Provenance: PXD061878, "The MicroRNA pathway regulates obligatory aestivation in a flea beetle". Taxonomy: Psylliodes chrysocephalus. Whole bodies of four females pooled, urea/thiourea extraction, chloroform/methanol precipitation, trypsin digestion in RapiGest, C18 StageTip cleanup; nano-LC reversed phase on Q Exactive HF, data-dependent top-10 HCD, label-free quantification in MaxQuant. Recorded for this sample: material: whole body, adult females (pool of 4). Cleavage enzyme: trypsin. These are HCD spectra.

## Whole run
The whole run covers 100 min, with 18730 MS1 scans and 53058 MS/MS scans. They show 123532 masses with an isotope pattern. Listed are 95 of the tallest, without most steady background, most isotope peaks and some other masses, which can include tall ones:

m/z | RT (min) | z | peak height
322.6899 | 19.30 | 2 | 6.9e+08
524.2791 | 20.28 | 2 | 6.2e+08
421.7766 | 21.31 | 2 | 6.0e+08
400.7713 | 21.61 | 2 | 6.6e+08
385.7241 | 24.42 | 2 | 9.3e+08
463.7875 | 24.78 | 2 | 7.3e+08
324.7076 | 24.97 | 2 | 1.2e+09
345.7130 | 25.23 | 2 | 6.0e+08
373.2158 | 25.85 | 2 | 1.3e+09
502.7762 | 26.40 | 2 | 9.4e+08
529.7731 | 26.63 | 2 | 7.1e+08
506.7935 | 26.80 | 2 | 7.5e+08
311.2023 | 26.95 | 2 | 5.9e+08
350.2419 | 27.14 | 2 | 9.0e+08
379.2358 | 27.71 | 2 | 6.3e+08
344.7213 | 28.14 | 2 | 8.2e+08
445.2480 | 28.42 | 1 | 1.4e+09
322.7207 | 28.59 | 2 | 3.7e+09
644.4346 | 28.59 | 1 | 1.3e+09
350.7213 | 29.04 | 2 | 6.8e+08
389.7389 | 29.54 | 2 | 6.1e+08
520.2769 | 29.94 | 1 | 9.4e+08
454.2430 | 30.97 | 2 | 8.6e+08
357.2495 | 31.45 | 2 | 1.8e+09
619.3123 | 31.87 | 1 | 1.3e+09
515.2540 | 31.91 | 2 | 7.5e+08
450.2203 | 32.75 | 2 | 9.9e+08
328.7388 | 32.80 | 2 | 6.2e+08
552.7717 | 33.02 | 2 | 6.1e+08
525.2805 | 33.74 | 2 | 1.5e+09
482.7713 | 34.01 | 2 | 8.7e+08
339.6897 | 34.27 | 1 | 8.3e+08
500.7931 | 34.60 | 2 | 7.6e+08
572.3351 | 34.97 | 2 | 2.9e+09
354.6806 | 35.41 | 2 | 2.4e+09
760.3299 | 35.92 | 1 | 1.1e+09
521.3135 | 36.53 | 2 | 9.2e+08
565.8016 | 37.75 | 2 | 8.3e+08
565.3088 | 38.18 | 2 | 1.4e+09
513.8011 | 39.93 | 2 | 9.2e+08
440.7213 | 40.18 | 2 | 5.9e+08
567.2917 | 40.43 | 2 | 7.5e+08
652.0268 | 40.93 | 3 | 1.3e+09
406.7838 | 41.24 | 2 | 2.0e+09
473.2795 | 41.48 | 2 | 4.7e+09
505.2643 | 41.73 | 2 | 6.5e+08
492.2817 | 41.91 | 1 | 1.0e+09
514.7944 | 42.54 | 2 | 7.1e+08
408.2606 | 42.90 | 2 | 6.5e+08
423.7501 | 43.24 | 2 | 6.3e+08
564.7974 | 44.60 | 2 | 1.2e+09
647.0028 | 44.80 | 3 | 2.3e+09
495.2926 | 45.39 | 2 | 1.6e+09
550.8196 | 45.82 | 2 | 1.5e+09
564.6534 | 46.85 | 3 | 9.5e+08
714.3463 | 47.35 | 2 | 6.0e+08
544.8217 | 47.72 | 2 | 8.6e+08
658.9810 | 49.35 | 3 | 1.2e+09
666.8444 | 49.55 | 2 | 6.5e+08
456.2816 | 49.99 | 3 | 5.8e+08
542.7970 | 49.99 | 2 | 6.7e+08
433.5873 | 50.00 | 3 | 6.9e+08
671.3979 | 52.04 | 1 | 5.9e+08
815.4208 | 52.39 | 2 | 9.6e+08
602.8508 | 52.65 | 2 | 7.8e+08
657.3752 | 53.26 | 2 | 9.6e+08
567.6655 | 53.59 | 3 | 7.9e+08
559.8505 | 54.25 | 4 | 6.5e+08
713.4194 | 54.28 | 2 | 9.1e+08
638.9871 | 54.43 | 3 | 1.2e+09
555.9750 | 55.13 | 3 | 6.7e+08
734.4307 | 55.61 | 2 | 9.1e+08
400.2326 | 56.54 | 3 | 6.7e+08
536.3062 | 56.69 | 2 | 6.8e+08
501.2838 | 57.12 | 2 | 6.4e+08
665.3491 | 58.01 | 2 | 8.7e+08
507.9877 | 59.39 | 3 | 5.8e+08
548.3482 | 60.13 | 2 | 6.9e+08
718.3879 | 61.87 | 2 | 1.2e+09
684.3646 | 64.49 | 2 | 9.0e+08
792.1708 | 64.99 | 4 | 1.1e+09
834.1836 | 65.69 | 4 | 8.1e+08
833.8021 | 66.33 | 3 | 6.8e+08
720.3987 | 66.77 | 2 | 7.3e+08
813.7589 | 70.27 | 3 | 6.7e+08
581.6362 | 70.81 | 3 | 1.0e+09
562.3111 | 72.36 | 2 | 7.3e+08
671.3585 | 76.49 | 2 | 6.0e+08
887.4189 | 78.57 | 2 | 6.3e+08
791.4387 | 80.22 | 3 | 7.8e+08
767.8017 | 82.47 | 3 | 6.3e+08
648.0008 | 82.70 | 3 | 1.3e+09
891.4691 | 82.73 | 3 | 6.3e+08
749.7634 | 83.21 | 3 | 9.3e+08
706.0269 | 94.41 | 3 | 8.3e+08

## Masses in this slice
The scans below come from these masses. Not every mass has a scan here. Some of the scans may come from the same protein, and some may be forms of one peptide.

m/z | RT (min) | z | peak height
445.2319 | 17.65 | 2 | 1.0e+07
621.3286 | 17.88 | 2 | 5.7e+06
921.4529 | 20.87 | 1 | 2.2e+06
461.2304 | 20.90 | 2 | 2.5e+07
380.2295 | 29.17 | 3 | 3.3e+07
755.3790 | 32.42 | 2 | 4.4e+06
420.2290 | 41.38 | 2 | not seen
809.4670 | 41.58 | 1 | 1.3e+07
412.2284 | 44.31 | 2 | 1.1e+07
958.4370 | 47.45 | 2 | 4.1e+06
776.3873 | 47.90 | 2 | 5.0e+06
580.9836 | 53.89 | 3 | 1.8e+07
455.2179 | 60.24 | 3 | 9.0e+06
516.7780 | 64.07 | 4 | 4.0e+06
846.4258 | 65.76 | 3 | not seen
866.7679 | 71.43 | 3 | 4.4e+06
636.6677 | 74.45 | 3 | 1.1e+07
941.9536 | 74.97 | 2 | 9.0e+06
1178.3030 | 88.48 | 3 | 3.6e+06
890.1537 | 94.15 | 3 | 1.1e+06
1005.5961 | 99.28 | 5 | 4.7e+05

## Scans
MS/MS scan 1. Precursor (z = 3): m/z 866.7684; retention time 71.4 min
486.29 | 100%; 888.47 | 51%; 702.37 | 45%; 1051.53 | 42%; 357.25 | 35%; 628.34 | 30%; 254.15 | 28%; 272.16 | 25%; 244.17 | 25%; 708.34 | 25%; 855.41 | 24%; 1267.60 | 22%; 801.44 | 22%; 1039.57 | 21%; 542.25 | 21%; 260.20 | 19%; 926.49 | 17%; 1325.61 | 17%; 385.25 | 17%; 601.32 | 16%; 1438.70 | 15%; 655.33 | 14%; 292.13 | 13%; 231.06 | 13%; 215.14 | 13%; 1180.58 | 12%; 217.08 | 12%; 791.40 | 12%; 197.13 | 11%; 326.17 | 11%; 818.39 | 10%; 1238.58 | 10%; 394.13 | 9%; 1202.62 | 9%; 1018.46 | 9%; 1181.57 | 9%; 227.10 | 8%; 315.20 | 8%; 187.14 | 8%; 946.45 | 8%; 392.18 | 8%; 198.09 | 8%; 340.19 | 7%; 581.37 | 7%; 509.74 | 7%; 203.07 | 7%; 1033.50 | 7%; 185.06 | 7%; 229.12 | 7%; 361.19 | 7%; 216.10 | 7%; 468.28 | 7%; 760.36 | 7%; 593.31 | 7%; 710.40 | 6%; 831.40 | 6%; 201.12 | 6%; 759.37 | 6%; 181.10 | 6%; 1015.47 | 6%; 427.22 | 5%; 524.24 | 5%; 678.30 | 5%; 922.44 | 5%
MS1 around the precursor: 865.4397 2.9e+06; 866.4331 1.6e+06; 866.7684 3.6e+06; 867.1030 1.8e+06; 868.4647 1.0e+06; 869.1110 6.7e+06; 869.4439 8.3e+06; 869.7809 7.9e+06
Call: ITGLPVETDLYQSEYSVTDPELK picked at isotope +1 (confidence 99%)
Source protein: Peptidase M24 domain-containing protein (PSYICH_LOCUS6878, A0A9P0GDS9)
Explained peaks: 187.14 a(2) | 197.13 b(2)-H2O | 198.09 QS-H2O internal | 201.12 VT internal | 215.14 b(2) | 216.10 QS internal | 217.08 TD internal | 227.10 PE internal | 229.12 VE internal | 244.17 a(3) | 254.15 b(3)-H2O | 260.20 y(2) | 272.16 b(3) | 292.13 YQ internal | 326.17 PVE internal | 340.19 PEL internal | 357.25 a(4) | 385.25 b(4) | 392.18 DLY internal | 427.22 PVET internal | 468.28 y(4)-H2O | 486.29 y(4) | 542.25 PVETD internal | 581.37 b(6) | 601.32 y(5) | 655.33 PVETDL internal | 702.37 y(6) | 801.44 y(7) | 888.47 y(8) | 926.49 b(9) | 1039.57 b(10) | 1051.53 y(9) | 1180.58 y(10) | 1202.62 b(11) | 1267.60 y(11)

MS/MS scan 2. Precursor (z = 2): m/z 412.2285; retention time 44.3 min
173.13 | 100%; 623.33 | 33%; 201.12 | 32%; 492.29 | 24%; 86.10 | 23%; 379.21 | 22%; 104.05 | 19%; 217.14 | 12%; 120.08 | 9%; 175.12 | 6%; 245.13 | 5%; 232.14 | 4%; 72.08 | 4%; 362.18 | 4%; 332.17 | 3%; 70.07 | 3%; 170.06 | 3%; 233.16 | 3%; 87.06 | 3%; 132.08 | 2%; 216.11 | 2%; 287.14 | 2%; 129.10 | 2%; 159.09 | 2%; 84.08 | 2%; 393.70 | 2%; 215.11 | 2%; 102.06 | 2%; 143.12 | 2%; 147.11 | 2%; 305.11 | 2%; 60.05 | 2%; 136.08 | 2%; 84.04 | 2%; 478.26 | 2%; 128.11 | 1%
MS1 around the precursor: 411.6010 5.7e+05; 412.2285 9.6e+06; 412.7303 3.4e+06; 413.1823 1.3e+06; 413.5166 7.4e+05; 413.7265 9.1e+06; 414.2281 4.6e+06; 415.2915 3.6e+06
Call: SLMLFGR (confidence 99%)
Source protein: Cytochrome c oxidase assembly protein COX20, mitochondrial (PSYICH_LOCUS3662, A0A9P0CMQ0)
Explained peaks: 60.05 a(1) | 86.10 immonium L/I | 104.05 immonium M | 120.08 immonium F | 173.13 a(2) | 175.12 y(1) | 201.12 b(2) | 215.11 y(2)-NH3 | 217.14 LM-CO internal | 232.14 y(2) | 245.13 LM internal | 332.17 b(3) | 362.18 y(3)-NH3 | 379.21 y(3) | 492.29 y(4) | 623.33 y(5)

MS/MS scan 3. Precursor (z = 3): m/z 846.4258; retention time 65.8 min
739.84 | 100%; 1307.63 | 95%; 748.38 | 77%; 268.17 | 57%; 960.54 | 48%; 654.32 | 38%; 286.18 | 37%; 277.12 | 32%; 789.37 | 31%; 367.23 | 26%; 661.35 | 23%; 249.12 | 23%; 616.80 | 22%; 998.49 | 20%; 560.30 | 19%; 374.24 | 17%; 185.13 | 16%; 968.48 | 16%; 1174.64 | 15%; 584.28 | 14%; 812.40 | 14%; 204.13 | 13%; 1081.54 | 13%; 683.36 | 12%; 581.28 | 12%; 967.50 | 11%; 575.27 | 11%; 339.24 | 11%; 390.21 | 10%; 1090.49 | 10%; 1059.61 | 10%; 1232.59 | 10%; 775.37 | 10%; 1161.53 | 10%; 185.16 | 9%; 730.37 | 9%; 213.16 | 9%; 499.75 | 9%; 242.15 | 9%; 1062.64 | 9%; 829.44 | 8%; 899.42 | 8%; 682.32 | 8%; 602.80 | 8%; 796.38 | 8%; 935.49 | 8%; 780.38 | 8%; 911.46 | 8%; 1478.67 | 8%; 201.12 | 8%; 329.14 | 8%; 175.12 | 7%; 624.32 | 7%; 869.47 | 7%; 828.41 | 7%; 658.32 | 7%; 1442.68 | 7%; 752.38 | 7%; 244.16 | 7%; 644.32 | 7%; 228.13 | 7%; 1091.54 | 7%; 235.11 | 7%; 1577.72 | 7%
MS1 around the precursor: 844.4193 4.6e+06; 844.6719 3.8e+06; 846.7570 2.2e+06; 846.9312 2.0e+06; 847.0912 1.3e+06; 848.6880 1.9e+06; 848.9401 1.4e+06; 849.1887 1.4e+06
Call: FELDKHEVYAMDVLVSTGEGIGK (confidence 99%)
Source protein: Peptidase M24 domain-containing protein (PSYICH_LOCUS6878, A0A9P0GDS9)
Explained peaks: 185.16 VL-CO internal | 204.13 y(2) | 213.16 VL internal | 228.13 GIG internal | 235.11 YA internal | 249.12 a(2) | 277.12 b(2) | 374.24 y(4) | 390.21 b(3) | 499.75 b(8)++ | 560.30 y(6) | 581.28 b(9)++ | 616.80 b(10)++ | 644.32 y(7)-NH3 | 661.35 y(7) | 682.32 b(11)++ | 730.37 y(8)-H2O | 739.84 b(12)++ | 748.38 y(8) | 752.38 b(6)-H2O | 789.37 b(13)++ | 829.44 y(9)-H2O | 899.42 b(7) | 960.54 y(10) | 998.49 b(8) | 1059.61 y(11) | 1174.64 y(12) | 1232.59 b(10) | 1478.67 b(12) | 1577.72 b(13)

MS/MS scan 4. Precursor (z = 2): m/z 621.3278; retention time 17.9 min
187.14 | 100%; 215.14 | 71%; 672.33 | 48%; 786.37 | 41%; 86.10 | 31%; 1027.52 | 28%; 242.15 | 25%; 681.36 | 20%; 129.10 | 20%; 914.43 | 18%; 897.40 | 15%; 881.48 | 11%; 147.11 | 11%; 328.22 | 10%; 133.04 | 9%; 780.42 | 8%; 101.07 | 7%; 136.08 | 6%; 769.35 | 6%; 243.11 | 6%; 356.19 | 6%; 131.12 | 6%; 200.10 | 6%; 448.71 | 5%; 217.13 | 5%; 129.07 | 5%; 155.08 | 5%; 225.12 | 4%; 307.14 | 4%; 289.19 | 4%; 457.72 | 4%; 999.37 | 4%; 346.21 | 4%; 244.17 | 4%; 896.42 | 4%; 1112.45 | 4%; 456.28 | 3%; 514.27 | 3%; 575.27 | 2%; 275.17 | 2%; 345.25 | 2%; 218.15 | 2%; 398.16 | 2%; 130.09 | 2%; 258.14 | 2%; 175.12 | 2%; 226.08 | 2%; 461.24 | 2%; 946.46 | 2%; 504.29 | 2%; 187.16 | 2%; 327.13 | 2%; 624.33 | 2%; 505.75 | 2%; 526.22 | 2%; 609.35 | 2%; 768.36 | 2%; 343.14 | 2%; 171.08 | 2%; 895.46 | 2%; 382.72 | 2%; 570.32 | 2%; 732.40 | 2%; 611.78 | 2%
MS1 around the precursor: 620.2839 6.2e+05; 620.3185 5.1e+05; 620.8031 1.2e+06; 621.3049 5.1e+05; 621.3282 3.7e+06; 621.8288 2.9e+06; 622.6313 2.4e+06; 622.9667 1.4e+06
Call: TIIQNPNDAQK (confidence 99%)
Source protein: Peptidase M24 domain-containing protein (PSYICH_LOCUS6878, A0A9P0GDS9)
Explained peaks: 86.10 immonium L/I | 101.07 immonium Q | 129.10 y(1)-H2O | 130.09 y(1)-NH3 | 147.11 y(1) | 187.14 a(2) | 200.10 AQ internal | 215.14 b(2) | 242.15 IQ internal | 243.11 QN internal | 258.14 y(2)-NH3 | 275.17 y(2) | 327.13 PND internal | 328.22 b(3) | 346.21 y(3) | 356.19 IQN internal | 448.71 y(8)-H2O++ | 456.28 b(4) | 457.72 y(8)++ | 461.24 y(4) | 505.75 y(9)-NH3++ | 514.27 y(9)++ | 526.22 PNDAQ internal | 570.32 b(5) | 575.27 y(5) | 672.33 y(6) | 768.36 y(7)-H2O | 769.35 y(7)-NH3 | 786.37 y(7) | 896.42 y(8)-H2O | 897.40 y(8)-NH3 | 914.43 y(8) | 1027.52 y(9)

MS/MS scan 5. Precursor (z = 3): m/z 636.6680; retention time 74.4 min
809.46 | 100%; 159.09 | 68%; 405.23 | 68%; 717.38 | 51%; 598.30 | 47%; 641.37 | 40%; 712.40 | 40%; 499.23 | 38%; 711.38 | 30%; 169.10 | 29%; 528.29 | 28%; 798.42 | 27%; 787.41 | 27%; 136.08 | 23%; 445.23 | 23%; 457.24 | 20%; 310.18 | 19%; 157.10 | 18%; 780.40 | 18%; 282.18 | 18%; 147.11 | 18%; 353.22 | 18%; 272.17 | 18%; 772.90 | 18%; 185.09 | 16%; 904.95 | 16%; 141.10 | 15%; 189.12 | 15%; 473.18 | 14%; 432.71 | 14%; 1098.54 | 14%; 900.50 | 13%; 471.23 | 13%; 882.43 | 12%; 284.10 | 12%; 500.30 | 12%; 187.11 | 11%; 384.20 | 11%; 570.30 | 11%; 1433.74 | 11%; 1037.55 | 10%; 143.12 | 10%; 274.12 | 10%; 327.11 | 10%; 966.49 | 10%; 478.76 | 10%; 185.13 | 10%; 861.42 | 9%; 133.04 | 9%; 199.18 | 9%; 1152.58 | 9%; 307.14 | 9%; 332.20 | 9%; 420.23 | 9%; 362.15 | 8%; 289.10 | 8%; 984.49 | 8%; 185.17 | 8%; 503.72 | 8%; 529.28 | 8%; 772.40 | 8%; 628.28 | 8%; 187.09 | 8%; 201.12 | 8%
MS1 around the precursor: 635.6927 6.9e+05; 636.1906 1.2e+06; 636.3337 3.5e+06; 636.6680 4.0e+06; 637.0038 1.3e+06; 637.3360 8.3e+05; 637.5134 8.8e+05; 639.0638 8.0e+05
Call: VDFHVLSWNPAIAFYK picked at isotope +1 (confidence 99%)
Source protein: N-acetyltransferase domain-containing protein (PSYICH_LOCUS9070, A0A9P0GGN0)
Explained peaks: 136.08 immonium Y | 141.10 PA-CO internal | 147.11 y(1) | 159.09 immonium W | 169.10 PA internal | 185.13 AI internal | 187.11 a(2) | 201.12 LS internal | 274.12 SW internal | 282.18 PAI internal | 310.18 y(2) | 332.20 IAF internal | 353.22 PAIA internal | 384.20 FHV internal | 405.23 y(7)++ | 457.24 y(3) | 471.23 a(4) | 499.23 b(4) | 528.29 y(4) | 570.30 a(5) | 598.30 b(5) | 641.37 y(5) | 711.38 b(6) | 712.40 y(6) | 780.40 b(7)-H2O | 798.42 b(7) | 809.46 y(7) | 966.49 b(8)-H2O | 984.49 b(8) | 1098.54 b(9)

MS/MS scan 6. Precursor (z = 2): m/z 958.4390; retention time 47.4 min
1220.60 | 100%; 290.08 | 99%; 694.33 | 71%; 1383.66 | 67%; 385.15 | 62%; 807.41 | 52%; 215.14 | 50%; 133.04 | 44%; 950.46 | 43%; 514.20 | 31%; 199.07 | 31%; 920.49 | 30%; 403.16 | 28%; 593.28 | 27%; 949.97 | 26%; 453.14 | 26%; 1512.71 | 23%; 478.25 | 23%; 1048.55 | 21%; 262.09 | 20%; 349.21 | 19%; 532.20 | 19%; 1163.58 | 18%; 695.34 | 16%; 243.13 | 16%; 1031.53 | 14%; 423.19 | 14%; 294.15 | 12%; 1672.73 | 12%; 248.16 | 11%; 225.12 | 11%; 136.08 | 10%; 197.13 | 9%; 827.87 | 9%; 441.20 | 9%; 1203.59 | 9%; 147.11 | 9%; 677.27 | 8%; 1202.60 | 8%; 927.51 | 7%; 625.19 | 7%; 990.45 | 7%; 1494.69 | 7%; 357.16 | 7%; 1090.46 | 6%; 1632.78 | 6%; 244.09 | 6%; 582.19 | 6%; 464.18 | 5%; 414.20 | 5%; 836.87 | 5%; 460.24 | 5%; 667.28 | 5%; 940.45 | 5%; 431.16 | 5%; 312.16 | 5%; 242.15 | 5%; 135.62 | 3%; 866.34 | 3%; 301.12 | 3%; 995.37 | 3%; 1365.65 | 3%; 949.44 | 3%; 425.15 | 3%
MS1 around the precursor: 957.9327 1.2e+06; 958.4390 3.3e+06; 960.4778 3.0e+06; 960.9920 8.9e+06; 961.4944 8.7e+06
Call: EIC[Carbamidomethyl]EYGDQLLTDETTK picked at isotope +1 (confidence 99%)
Source protein: Peptidase M24 domain-containing protein (PSYICH_LOCUS6878, A0A9P0GDS9)
Explained peaks: 133.04 immonium C(cam) | 136.08 immonium Y | 147.11 y(1) | 215.14 a(2) | 225.12 b(2)-H2O | 242.15 QL internal | 243.13 b(2) | 244.09 DQ internal | 248.16 y(2) | 262.09 C[Carbamidomethyl]E-CO internal | 290.08 C[Carbamidomethyl]E internal | 301.12 GDQ internal | 349.21 y(3) | 385.15 b(3)-H2O | 403.16 b(3) | 414.20 GDQL internal | 453.14 C[Carbamidomethyl]EY internal | 460.24 y(4)-H2O | 464.18 YGDQ internal | 478.25 y(4) | 514.20 b(4)-H2O | 532.20 b(4) | 593.28 y(5) | 694.33 y(6) | 807.41 y(7) | 827.87 y(14)-H2O++ | 836.87 y(14)++ | 920.49 y(8) | 995.37 b(8) | 1031.53 y(9)-NH3 | 1048.55 y(9) | 1163.58 y(10) | 1202.60 y(11)-H2O | 1220.60 y(11) | 1365.65 y(12)-H2O | 1383.66 y(12) | 1494.69 y(13)-H2O | 1512.71 y(13) | 1672.73 y(14)

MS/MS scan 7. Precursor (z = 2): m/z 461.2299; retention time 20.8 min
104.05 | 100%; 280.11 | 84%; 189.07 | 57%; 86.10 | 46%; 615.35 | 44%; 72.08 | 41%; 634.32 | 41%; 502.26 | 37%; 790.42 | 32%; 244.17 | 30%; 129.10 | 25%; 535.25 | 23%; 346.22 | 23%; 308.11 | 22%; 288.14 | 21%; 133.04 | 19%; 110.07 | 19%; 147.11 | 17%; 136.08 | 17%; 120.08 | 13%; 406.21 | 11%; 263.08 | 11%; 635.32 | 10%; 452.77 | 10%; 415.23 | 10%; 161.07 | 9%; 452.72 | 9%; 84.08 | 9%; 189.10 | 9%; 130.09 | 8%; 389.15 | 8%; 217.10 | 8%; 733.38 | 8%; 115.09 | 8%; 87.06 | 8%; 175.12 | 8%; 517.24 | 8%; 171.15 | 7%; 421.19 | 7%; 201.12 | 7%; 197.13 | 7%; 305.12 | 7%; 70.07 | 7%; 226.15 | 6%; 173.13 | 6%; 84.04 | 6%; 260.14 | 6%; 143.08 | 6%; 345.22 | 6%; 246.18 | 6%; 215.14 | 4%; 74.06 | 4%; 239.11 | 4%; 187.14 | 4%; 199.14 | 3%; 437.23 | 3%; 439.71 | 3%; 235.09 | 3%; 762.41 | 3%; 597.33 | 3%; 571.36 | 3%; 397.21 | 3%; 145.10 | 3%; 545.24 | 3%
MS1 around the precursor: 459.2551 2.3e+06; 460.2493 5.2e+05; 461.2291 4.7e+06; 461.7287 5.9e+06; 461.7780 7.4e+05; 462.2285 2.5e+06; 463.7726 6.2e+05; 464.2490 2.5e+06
Call: MGVVEC[Carbamidomethyl]VK (confidence 99%)
Source protein: Peptidase M24 domain-containing protein (PSYICH_LOCUS6878, A0A9P0GDS9)
Explained peaks: 72.08 immonium V | 84.04 immonium E-H2O | 84.08 immonium K-NH3 | 104.05 immonium M | 129.10 y(1)-H2O | 130.09 y(1)-NH3 | 133.04 immonium C(cam) | 147.11 y(1) | 161.07 a(2) | 171.15 VV-CO internal | 189.07 b(2) | 199.14 VV internal | 246.18 y(2) | 260.14 a(3) | 288.14 b(3) | 389.15 VEC[Carbamidomethyl] internal | 406.21 y(3) | 452.72 prec-NH3++ | 517.24 y(4)-H2O | 535.25 y(4) | 634.32 y(5) | 790.42 y(7)
Further peaks fit a co-eluting peptide: C[Carbamidomethyl]FLSGNPK (2+), giving 244.17 y(2) | 308.11 b(2) | 421.19 b(3) | 502.26 y(5) | 615.35 y(6) | 762.41 y(7)

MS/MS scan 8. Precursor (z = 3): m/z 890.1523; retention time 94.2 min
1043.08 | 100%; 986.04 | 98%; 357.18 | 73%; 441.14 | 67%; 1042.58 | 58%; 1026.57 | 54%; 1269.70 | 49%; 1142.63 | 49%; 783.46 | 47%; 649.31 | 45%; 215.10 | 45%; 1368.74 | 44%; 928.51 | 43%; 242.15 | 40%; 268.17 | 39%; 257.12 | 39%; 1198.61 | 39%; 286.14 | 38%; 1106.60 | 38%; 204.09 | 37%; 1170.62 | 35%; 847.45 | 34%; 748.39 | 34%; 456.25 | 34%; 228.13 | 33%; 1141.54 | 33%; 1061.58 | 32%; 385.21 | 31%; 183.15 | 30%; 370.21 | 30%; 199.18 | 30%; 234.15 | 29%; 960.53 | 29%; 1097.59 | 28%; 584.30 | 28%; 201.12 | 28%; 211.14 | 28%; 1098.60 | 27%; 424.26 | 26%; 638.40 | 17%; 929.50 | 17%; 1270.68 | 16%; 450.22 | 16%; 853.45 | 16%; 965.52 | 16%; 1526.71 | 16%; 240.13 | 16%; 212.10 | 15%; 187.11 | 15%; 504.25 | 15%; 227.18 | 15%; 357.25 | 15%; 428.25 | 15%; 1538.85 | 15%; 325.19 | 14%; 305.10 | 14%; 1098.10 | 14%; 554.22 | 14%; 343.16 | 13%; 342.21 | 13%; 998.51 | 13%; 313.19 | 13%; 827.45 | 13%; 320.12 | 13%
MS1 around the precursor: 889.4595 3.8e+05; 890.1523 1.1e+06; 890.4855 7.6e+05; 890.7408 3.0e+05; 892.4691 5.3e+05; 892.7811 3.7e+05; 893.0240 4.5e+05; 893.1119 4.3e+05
Call: VDLGAQIDGFIAVVAHTIVVGAASESK picked at isotope +1 (confidence 99%)
Source protein: Peptidase M24 domain-containing protein (PSYICH_LOCUS6878, A0A9P0GDS9)
Explained peaks: 187.11 a(2) | 215.10 b(2) | 228.13 VGA internal | 234.15 y(2) | 242.15 QI internal | 257.12 GAQ internal | 286.14 DLG internal | 313.19 AQI internal | 320.12 DGF internal | 357.18 QID internal | 370.21 LGAQ internal | 385.21 b(4) | 428.25 a(5) | 450.22 y(4) | 456.25 b(5) | 584.30 b(6) | 649.31 y(7) | 748.39 y(8) | 847.45 y(9) | 928.51 y(19)++ | 960.53 y(10) | 986.04 y(20)++ | 998.51 b(10)-H2O | 1042.58 y(21)++ | 1043.08 y(21)++ isotope | 1061.58 y(11) | 1097.59 y(22)-H2O++ | 1098.10 y(22)-NH3++ | 1098.60 y(22)-NH3++ isotope | 1106.60 y(22)++ | 1170.62 y(24)++ | 1269.70 y(13) | 1368.74 y(14) | 1538.85 y(16)

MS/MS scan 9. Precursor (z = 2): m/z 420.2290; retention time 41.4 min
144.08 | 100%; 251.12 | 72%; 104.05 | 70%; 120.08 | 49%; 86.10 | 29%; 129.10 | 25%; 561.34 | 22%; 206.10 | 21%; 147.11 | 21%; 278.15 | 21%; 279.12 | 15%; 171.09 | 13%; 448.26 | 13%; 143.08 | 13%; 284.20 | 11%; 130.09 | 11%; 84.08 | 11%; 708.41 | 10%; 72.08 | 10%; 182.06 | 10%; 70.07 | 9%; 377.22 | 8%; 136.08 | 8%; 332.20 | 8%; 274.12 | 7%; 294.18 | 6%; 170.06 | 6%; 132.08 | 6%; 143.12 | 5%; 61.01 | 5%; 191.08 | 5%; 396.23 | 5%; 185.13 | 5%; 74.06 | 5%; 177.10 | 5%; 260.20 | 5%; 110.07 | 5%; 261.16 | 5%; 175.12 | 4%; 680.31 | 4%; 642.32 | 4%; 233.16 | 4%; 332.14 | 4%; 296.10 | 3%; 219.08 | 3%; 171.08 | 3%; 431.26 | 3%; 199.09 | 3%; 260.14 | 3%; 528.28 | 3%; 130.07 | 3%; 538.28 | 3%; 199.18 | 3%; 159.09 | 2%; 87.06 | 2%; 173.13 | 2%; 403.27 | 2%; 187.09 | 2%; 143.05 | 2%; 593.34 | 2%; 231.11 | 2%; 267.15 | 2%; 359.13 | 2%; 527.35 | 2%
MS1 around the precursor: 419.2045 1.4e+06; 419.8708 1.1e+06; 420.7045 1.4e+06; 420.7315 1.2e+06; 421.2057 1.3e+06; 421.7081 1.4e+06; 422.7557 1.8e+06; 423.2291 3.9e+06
Call: MFLAVMK (confidence 99%)
Source protein: N-acetyltransferase domain-containing protein (PSYICH_LOCUS9070, A0A9P0GGN0)
Explained peaks: 72.08 immonium V | 84.08 immonium K-NH3 | 86.10 immonium L/I | 104.05 immonium M | 120.08 immonium F | 129.10 y(1)-H2O | 130.09 y(1)-NH3 | 147.11 y(1) | 185.13 LA internal | 231.11 VM internal | 233.16 FL-CO internal | 251.12 a(2) | 260.14 y(2)-H2O | 261.16 FL internal | 278.15 y(2) | 279.12 b(2) | 284.20 LAV internal | 332.20 FLA internal | 377.22 y(3) | 431.26 FLAV internal | 448.26 y(4) | 561.34 y(5) | 708.41 y(6)

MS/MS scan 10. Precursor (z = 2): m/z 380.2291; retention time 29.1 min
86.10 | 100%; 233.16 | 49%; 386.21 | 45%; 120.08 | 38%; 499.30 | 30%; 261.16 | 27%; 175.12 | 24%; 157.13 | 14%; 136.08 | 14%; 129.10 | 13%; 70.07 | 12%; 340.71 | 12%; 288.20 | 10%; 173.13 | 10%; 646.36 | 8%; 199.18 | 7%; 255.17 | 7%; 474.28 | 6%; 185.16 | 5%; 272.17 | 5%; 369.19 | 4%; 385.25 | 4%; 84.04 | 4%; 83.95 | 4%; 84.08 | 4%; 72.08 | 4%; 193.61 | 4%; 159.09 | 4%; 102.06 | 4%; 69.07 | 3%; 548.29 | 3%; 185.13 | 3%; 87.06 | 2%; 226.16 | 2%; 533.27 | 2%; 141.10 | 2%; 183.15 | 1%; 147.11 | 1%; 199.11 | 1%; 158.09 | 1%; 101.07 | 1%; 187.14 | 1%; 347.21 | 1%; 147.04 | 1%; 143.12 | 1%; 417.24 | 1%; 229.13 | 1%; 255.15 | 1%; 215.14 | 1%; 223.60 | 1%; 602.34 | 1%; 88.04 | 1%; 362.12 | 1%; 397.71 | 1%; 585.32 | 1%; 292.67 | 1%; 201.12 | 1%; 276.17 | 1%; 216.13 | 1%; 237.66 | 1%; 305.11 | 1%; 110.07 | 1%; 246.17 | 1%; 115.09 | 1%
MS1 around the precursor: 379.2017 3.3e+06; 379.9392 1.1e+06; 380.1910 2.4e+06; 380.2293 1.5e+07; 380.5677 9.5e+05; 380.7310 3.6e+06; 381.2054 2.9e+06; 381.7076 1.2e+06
Call: none found

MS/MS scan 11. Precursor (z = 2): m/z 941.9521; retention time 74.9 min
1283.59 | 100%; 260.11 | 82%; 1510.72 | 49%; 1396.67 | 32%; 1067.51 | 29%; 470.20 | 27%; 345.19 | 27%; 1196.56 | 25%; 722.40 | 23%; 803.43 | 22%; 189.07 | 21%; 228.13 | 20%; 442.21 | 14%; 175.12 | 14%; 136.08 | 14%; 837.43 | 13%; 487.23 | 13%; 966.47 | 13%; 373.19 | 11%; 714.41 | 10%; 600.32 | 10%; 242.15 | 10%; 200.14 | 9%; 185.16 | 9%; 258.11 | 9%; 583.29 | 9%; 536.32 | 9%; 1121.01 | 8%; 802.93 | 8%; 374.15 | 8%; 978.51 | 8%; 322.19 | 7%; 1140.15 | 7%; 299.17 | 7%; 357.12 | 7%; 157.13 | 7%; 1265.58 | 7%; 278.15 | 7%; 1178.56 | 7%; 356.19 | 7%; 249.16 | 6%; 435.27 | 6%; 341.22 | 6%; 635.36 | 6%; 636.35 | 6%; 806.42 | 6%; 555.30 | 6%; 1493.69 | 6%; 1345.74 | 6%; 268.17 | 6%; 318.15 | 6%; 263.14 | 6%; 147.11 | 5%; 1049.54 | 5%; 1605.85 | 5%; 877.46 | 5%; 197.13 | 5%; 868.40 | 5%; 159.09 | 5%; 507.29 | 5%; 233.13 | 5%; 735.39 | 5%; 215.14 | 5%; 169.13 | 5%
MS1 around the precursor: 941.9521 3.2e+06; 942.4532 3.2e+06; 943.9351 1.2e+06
Call: MGAINLSETEDWTLFR (confidence 99%)
Source protein: N-acetyltransferase domain-containing protein (PSYICH_LOCUS9070, A0A9P0GGN0)
Explained peaks: 159.09 immonium W | 175.12 y(1) | 189.07 b(2) | 197.13 TL-H2O internal | 200.14 IN-CO internal | 215.14 TL internal | 228.13 IN internal | 242.15 GAI internal | 260.11 b(3) | 299.17 AIN internal | 322.19 y(2) | 341.22 INL internal | 345.19 a(4) | 356.19 GAIN internal | 373.19 b(4) | 435.27 y(3) | 470.20 b(5)-NH3 | 487.23 b(5) | 536.32 y(4) | 583.29 b(6)-NH3 | 600.32 b(6) | 722.40 y(5) | 837.43 y(6) | 966.47 y(7) | 1067.51 y(8) | 1196.56 y(9) | 1265.58 y(10)-H2O | 1283.59 y(10) | 1396.67 y(11) | 1493.69 y(12)-NH3 | 1510.72 y(12)

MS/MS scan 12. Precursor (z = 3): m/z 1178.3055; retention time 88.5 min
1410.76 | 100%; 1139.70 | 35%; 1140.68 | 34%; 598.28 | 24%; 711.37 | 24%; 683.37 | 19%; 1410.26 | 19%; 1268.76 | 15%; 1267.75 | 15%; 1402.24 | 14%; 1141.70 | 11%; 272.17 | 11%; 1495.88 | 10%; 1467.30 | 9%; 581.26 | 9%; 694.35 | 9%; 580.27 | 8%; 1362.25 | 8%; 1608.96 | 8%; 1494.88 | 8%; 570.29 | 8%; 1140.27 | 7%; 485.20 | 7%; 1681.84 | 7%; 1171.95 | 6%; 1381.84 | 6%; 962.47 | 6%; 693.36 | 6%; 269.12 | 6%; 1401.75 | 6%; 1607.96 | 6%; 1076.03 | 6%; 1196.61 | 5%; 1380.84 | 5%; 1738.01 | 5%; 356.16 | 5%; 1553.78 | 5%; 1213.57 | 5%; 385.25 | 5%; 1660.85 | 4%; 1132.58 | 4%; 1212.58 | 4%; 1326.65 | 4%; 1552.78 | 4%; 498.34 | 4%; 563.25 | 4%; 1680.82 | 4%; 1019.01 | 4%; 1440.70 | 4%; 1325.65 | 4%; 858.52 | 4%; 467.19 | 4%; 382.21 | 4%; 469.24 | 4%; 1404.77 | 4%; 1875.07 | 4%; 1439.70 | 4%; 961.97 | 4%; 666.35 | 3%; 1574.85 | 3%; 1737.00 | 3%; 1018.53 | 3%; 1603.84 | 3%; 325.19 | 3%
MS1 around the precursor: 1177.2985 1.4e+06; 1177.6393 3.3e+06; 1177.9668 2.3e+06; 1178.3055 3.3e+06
Call: LPNGSELPPLFN[Deamidated]FTEHELNIQPALNFVLLPR picked at isotope +2 (confidence 85%)
Source protein: Protein kinase domain-containing protein (PSYICH_LOCUS1339, A0A9P0G764)
Explained peaks: 269.12 PNG internal | 272.17 y(2) | 325.19 b(3) | 356.16 PNGS internal | 382.21 b(4) | 385.25 y(3) | 469.24 b(5) | 485.20 PNGSE internal | 498.34 y(4) | 570.29 a(6) | 580.27 b(6)-H2O | 581.26 b(6)-NH3 | 598.28 b(6) | 683.37 a(7) | 693.36 b(7)-H2O | 694.35 b(7)-NH3 | 711.37 b(7) | 858.52 y(7) | 962.47 b(17)++ | 1019.01 b(18)++ | 1076.03 b(19)++ | 1132.58 b(20)++ | 1139.70 y(10) | 1171.95 prec-NH3+++ | 1196.61 b(21)++ | 1267.75 y(11) | 1268.76 y(11) isotope | 1362.25 y(23)++ | 1380.84 y(12) | 1381.84 y(12) isotope | 1401.75 y(24)-H2O++ | 1402.24 y(24)-NH3++ | 1410.76 y(24)++ | 1467.30 y(25)++ | 1494.88 y(13) | 1495.88 y(13) isotope | 1603.84 y(28)++ | 1607.96 y(14) | 1608.96 y(14) isotope | 1660.85 y(29)++ | 1737.00 y(15) | 1738.01 y(15) isotope

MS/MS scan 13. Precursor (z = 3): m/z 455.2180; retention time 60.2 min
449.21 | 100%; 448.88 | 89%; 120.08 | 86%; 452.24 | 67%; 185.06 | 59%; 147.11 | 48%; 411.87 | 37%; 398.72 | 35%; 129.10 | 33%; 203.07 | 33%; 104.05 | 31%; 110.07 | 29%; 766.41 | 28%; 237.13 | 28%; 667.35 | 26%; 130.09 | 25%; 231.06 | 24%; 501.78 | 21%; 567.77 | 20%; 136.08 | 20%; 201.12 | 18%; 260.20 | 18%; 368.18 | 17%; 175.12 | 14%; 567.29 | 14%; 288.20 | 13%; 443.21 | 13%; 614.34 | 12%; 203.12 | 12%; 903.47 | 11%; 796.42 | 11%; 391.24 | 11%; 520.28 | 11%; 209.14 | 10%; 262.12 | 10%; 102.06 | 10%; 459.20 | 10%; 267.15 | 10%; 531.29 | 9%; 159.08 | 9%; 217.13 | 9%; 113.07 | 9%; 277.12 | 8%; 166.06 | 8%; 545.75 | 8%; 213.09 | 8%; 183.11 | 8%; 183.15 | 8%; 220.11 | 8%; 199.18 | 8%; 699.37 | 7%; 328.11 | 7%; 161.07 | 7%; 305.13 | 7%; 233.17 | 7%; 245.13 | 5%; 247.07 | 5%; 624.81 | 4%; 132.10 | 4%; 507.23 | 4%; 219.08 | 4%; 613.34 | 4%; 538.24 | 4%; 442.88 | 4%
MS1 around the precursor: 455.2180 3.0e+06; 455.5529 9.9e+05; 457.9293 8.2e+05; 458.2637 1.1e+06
Call: DDMVHVFEMIK (confidence 99%)
Source protein: N-acetyltransferase domain-containing protein (PSYICH_LOCUS9070, A0A9P0GGN0)
Explained peaks: 102.06 immonium E | 104.05 immonium M | 110.07 immonium H | 120.08 immonium F | 129.10 y(1)-H2O | 130.09 y(1)-NH3 | 147.11 y(1) | 203.07 a(2) | 209.14 VH-CO internal | 219.08 DM-CO internal | 231.06 b(2) | 237.13 VH internal | 247.07 DM internal | 260.20 y(2) | 277.12 FE internal | 368.18 MVH internal | 391.24 y(3) | 449.21 prec-H2O+++ | 452.24 y(7)++ | 501.78 y(8)++ | 507.23 VFEM internal | 520.28 y(4) | 567.29 y(9)++ | 624.81 y(10)++ | 667.35 y(5) | 766.41 y(6) | 903.47 y(7)

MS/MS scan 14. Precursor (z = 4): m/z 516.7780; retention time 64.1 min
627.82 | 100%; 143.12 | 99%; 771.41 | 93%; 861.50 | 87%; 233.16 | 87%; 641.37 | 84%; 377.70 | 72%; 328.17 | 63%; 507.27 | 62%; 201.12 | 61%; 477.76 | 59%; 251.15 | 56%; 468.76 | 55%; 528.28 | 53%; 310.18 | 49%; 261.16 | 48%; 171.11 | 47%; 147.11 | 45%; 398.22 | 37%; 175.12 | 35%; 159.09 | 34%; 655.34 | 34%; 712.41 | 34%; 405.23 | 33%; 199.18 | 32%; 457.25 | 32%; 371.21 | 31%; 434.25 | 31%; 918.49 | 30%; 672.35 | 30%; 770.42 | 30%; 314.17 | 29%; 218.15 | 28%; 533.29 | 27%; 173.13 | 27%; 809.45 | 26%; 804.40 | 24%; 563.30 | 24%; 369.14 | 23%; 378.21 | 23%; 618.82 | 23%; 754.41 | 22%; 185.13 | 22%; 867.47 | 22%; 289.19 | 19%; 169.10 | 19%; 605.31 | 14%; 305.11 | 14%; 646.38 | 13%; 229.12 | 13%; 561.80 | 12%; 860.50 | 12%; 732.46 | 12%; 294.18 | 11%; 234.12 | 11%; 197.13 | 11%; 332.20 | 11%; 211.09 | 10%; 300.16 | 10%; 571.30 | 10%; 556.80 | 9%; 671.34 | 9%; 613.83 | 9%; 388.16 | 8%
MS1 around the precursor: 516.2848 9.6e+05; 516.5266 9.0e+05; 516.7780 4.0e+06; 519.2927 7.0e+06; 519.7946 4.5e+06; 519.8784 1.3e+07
Call: RVDFHVLSWNPAIAFYK picked at isotope +1 (confidence 99%)
Source protein: N-acetyltransferase domain-containing protein (PSYICH_LOCUS9070, A0A9P0GGN0)
Explained peaks: 147.11 y(1) | 159.09 immonium W | 169.10 PA internal | 173.13 LS-CO internal | 185.13 AI internal | 201.12 LS internal | 310.18 y(2) | 328.17 b(5)++ | 332.20 IAF internal | 371.21 b(3) | 377.70 b(6)++ | 388.16 SWN internal | 405.23 y(7)++ | 434.25 b(7)++ | 457.25 y(3) | 468.76 b(8)-H2O++ | 477.76 b(8)++ | 528.28 y(4) | 561.80 b(9)-H2O++ | 618.82 b(10)-H2O++ | 627.82 b(10)++ | 641.37 y(5) | 655.34 b(5) | 712.41 y(6) | 754.41 b(6) | 809.45 y(7) | 867.47 b(7)

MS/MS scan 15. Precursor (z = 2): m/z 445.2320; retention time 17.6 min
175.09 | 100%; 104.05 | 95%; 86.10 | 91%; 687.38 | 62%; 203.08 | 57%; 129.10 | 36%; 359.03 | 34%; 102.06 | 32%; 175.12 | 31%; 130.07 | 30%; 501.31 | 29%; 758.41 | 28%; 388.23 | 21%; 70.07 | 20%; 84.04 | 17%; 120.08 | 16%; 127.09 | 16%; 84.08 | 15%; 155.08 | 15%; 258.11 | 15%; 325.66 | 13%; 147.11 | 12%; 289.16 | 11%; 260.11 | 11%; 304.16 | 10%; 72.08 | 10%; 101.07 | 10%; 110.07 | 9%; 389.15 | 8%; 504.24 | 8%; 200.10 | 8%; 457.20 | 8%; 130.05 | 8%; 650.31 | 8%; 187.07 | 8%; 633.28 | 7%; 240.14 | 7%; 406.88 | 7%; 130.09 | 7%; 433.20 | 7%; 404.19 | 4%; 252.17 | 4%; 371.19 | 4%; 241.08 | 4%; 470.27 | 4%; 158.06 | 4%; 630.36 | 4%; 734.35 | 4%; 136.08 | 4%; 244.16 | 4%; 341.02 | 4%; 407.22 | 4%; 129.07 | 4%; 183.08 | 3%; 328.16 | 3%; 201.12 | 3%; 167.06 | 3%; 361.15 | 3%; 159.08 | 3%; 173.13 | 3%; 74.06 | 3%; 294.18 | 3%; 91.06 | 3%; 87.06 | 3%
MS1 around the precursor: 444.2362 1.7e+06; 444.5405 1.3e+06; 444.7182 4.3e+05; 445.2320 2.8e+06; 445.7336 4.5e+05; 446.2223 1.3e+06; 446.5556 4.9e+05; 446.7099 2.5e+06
Call: MAGEIVNR (confidence 99%)
Source protein: Peptidase M24 domain-containing protein (PSYICH_LOCUS6878, A0A9P0GDS9)
Explained peaks: 72.08 immonium V | 84.04 immonium E-H2O | 86.10 immonium L/I | 87.06 immonium N | 101.07 AG-CO internal | 102.06 immonium E | 104.05 immonium M | 129.07 AG internal | 159.08 GE-CO internal | 175.09 a(2) | 175.12 y(1) | 187.07 GE internal | 203.08 b(2) | 258.11 AGE internal | 260.11 b(3) | 289.16 y(2) | 361.15 a(4) | 371.19 y(7)-NH3++ | 388.23 y(3) | 389.15 b(4) | 501.31 y(4) | 630.36 y(5) | 687.38 y(6) | 758.41 y(7)

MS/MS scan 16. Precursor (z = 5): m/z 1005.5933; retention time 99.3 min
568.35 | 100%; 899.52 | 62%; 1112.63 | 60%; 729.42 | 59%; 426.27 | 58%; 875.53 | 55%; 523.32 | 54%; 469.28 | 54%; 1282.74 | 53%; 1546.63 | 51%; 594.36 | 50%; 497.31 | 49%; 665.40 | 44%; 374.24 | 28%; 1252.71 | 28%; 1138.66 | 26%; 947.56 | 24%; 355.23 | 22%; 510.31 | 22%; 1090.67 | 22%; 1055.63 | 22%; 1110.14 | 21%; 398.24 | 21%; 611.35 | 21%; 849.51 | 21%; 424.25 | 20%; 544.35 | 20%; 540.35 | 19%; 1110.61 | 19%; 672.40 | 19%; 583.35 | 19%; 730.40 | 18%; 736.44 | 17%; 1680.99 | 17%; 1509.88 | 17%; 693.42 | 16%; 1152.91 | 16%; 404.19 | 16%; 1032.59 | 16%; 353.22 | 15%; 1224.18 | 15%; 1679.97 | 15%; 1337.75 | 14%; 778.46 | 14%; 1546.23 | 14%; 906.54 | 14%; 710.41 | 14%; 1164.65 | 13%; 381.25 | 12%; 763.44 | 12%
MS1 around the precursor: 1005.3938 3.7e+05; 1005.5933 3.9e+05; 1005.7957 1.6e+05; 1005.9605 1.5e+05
Call: no peptide assigned

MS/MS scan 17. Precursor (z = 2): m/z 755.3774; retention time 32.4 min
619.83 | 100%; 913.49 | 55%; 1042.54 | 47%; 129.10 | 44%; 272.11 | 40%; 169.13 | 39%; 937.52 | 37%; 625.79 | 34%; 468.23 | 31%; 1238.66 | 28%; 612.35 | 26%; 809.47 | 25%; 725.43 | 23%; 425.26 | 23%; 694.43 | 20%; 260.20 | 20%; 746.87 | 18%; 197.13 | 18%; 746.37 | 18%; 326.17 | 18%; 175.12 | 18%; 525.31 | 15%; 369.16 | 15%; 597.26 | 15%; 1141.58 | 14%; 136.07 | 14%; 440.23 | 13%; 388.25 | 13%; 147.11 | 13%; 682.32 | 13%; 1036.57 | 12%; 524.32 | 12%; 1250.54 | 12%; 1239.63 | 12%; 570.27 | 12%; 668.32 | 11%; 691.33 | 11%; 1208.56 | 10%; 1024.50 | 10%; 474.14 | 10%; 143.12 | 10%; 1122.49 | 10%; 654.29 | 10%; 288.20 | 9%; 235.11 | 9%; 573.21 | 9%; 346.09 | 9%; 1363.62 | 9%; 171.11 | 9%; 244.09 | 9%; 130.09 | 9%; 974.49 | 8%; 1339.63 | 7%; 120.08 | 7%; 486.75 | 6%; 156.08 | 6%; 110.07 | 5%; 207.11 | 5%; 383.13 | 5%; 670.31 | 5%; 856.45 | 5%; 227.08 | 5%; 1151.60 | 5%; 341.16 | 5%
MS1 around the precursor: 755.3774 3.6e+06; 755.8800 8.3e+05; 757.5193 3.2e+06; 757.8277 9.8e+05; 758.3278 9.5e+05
Call: C[Pyro-carbamidomethyl]KPVEGMLSHQLK (confidence 75%)
Source protein: Peptidase M24 domain-containing protein (PSYICH_LOCUS6878, A0A9P0GDS9), if the peptide is right
Explained peaks: 110.07 immonium H | 129.10 y(1)-H2O | 130.09 y(1)-NH3 | 147.11 y(1) | 169.13 PV-CO internal | 197.13 PV internal | 260.20 y(2) | 272.11 b(2) | 326.17 PVE internal | 341.16 a(3) | 369.16 b(3) | 388.25 y(3) | 440.23 a(4) | 468.23 b(4) | 525.31 y(4) | 597.26 b(5) | 612.35 y(5) | 619.83 y(11)++ | 625.79 b(11)++ | 654.29 b(6) | 682.32 b(12)++ | 725.43 y(6) | 746.37 prec-H2O++ | 746.87 prec-NH3++ | 856.45 y(7) | 913.49 y(8) | 1042.54 y(9) | 1122.49 b(10) | 1141.58 y(10) | 1238.66 y(11) | 1250.54 b(11) | 1363.62 b(12)

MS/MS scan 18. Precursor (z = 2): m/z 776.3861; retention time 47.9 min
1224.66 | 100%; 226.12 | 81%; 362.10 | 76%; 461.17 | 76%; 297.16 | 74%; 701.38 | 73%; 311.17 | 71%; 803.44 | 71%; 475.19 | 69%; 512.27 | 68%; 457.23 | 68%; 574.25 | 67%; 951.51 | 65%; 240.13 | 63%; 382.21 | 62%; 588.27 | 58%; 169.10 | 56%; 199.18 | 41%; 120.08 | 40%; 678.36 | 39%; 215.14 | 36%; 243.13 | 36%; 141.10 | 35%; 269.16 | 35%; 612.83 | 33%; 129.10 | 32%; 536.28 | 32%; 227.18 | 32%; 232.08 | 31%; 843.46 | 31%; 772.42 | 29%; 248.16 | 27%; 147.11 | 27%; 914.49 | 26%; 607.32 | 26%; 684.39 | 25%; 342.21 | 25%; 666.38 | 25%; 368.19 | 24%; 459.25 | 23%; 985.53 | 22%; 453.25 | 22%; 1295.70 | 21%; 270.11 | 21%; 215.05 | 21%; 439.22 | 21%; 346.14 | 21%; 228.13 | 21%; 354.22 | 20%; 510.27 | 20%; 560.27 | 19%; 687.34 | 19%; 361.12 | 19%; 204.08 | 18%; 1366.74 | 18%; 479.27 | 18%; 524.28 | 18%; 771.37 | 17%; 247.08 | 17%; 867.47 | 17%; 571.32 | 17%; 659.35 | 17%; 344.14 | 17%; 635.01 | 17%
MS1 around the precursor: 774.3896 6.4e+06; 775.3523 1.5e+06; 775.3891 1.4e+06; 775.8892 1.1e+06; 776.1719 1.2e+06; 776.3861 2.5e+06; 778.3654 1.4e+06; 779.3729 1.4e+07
Call: not identified

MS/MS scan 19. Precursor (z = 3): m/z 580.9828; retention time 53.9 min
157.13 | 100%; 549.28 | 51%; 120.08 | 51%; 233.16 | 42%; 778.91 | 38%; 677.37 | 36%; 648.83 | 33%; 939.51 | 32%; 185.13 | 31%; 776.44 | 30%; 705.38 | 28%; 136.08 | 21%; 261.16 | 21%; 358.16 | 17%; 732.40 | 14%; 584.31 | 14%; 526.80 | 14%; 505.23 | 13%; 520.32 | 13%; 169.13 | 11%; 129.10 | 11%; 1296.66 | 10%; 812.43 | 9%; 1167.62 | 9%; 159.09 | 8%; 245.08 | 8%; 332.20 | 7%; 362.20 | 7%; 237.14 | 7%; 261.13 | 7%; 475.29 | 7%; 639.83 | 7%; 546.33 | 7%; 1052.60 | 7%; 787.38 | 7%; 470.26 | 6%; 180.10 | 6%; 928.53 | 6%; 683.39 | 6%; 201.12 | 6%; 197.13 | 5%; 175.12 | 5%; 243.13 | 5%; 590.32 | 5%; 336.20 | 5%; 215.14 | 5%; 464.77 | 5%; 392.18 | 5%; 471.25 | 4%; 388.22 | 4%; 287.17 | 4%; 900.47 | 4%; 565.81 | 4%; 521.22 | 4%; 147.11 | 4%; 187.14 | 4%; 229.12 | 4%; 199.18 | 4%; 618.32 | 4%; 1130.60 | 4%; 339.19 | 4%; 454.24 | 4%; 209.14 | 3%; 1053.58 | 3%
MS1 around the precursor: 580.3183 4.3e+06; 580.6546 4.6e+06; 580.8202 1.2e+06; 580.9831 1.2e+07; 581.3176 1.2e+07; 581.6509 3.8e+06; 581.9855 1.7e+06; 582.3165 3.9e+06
Call: AIFLEDLYVKPNYR (confidence 99%)
Source protein: N-acetyltransferase domain-containing protein (PSYICH_LOCUS9070, A0A9P0GGN0)
Explained peaks: 120.08 immonium F | 136.08 immonium Y | 157.13 a(2) | 175.12 y(1) | 185.13 b(2) | 201.12 DL-CO internal | 215.14 LE-CO internal | 229.12 DL internal | 233.16 IF-CO internal | 243.13 LE internal | 245.08 ED internal | 261.16 IF internal | 332.20 b(3) | 339.19 y(5)++ | 358.16 LED internal | 392.18 DLY internal | 470.26 y(7)++ | 471.25 LEDL internal | 505.23 FLED internal | 521.22 EDLY internal | 526.80 y(8)++ | 549.28 y(4) | 584.31 y(9)++ | 639.83 y(10)-H2O++ | 648.83 y(10)++ | 677.37 y(5) | 705.38 y(11)++ | 776.44 y(6) | 778.91 y(12)++ | 939.51 y(7) | 1052.60 y(8) | 1167.62 y(9) | 1296.66 y(10)
Further peaks fit a co-eluting peptide: HVVIAYEPVWAIGTGK (3+), giving 147.11 y(1) | 237.14 b(2) | 336.20 b(3) | 362.20 y(4) | 475.29 y(5) | 520.32 b(5) | 546.33 y(6) | 683.39 b(6) | 732.40 y(7) | 812.43 b(7) | 928.53 y(9)

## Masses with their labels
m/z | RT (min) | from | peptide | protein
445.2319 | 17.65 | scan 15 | MAGEIVNR | Peptidase M24 domain-containing protein (A0A9P0GDS9)
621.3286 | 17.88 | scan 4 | TIIQNPNDAQK | Peptidase M24 domain-containing protein (A0A9P0GDS9)
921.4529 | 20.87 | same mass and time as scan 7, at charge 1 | MGVVEC[Carbamidomethyl]VK | Peptidase M24 domain-containing protein (A0A9P0GDS9)
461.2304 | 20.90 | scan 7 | MGVVEC[Carbamidomethyl]VK | Peptidase M24 domain-containing protein (A0A9P0GDS9)
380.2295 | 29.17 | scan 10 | unlabelled | -
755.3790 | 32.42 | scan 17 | C[Pyro-carbamidomethyl]KPVEGMLSHQLK (uncertain) | Peptidase M24 domain-containing protein (A0A9P0GDS9), if the peptide is right
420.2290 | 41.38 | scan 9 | MFLAVMK | N-acetyltransferase domain-containing protein (A0A9P0GGN0)
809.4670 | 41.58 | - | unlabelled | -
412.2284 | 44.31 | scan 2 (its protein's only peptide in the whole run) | SLMLFGR | Cytochrome c oxidase assembly protein COX20, mitochondrial (A0A9P0CMQ0) (rests on one peptide)
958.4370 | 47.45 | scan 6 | EIC[Carbamidomethyl]EYGDQLLTDETTK picked at isotope +1 | Peptidase M24 domain-containing protein (A0A9P0GDS9)
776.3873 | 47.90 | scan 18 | unlabelled | -
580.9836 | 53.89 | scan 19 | AIFLEDLYVKPNYR | N-acetyltransferase domain-containing protein (A0A9P0GGN0)
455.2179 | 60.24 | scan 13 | DDMVHVFEMIK | N-acetyltransferase domain-containing protein (A0A9P0GGN0)
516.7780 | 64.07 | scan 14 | RVDFHVLSWNPAIAFYK picked at isotope +1 | N-acetyltransferase domain-containing protein (A0A9P0GGN0)
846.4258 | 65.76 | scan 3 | FELDKHEVYAMDVLVSTGEGIGK | Peptidase M24 domain-containing protein (A0A9P0GDS9)
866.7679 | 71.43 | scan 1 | ITGLPVETDLYQSEYSVTDPELK picked at isotope +1 | Peptidase M24 domain-containing protein (A0A9P0GDS9)
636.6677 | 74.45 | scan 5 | VDFHVLSWNPAIAFYK picked at isotope +1 | N-acetyltransferase domain-containing protein (A0A9P0GGN0)
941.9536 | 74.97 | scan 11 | MGAINLSETEDWTLFR | N-acetyltransferase domain-containing protein (A0A9P0GGN0)
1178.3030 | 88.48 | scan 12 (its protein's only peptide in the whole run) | LPNGSELPPLFN[Deamidated]FTEHELNIQPALNFVLLPR picked at isotope +2 | Protein kinase domain-containing protein (A0A9P0G764) (rests on one peptide)
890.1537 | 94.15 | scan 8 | VDLGAQIDGFIAVVAHTIVVGAASESK picked at isotope +1 | Peptidase M24 domain-containing protein (A0A9P0GDS9)
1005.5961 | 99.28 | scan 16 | unlabelled | -

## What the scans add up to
- Scans 1, 3, 4, 6, 7, 8 and 15: 7 peptides of Peptidase M24 domain-containing protein (PSYICH_LOCUS6878, A0A9P0GDS9). These scans cover residues 23-30, 47-62, 108-134, 200-210, 216-238, 290-297 and 332-354 of its 388 residues. Scan 17 may belong here too.
- Scans 5, 9, 11, 13, 14 and 19: 6 peptides of N-acetyltransferase domain-containing protein (PSYICH_LOCUS9070, A0A9P0GGN0). These scans cover residues 15-25, 85-98, 106-112, 121-137 and 139-154 of its 165 residues.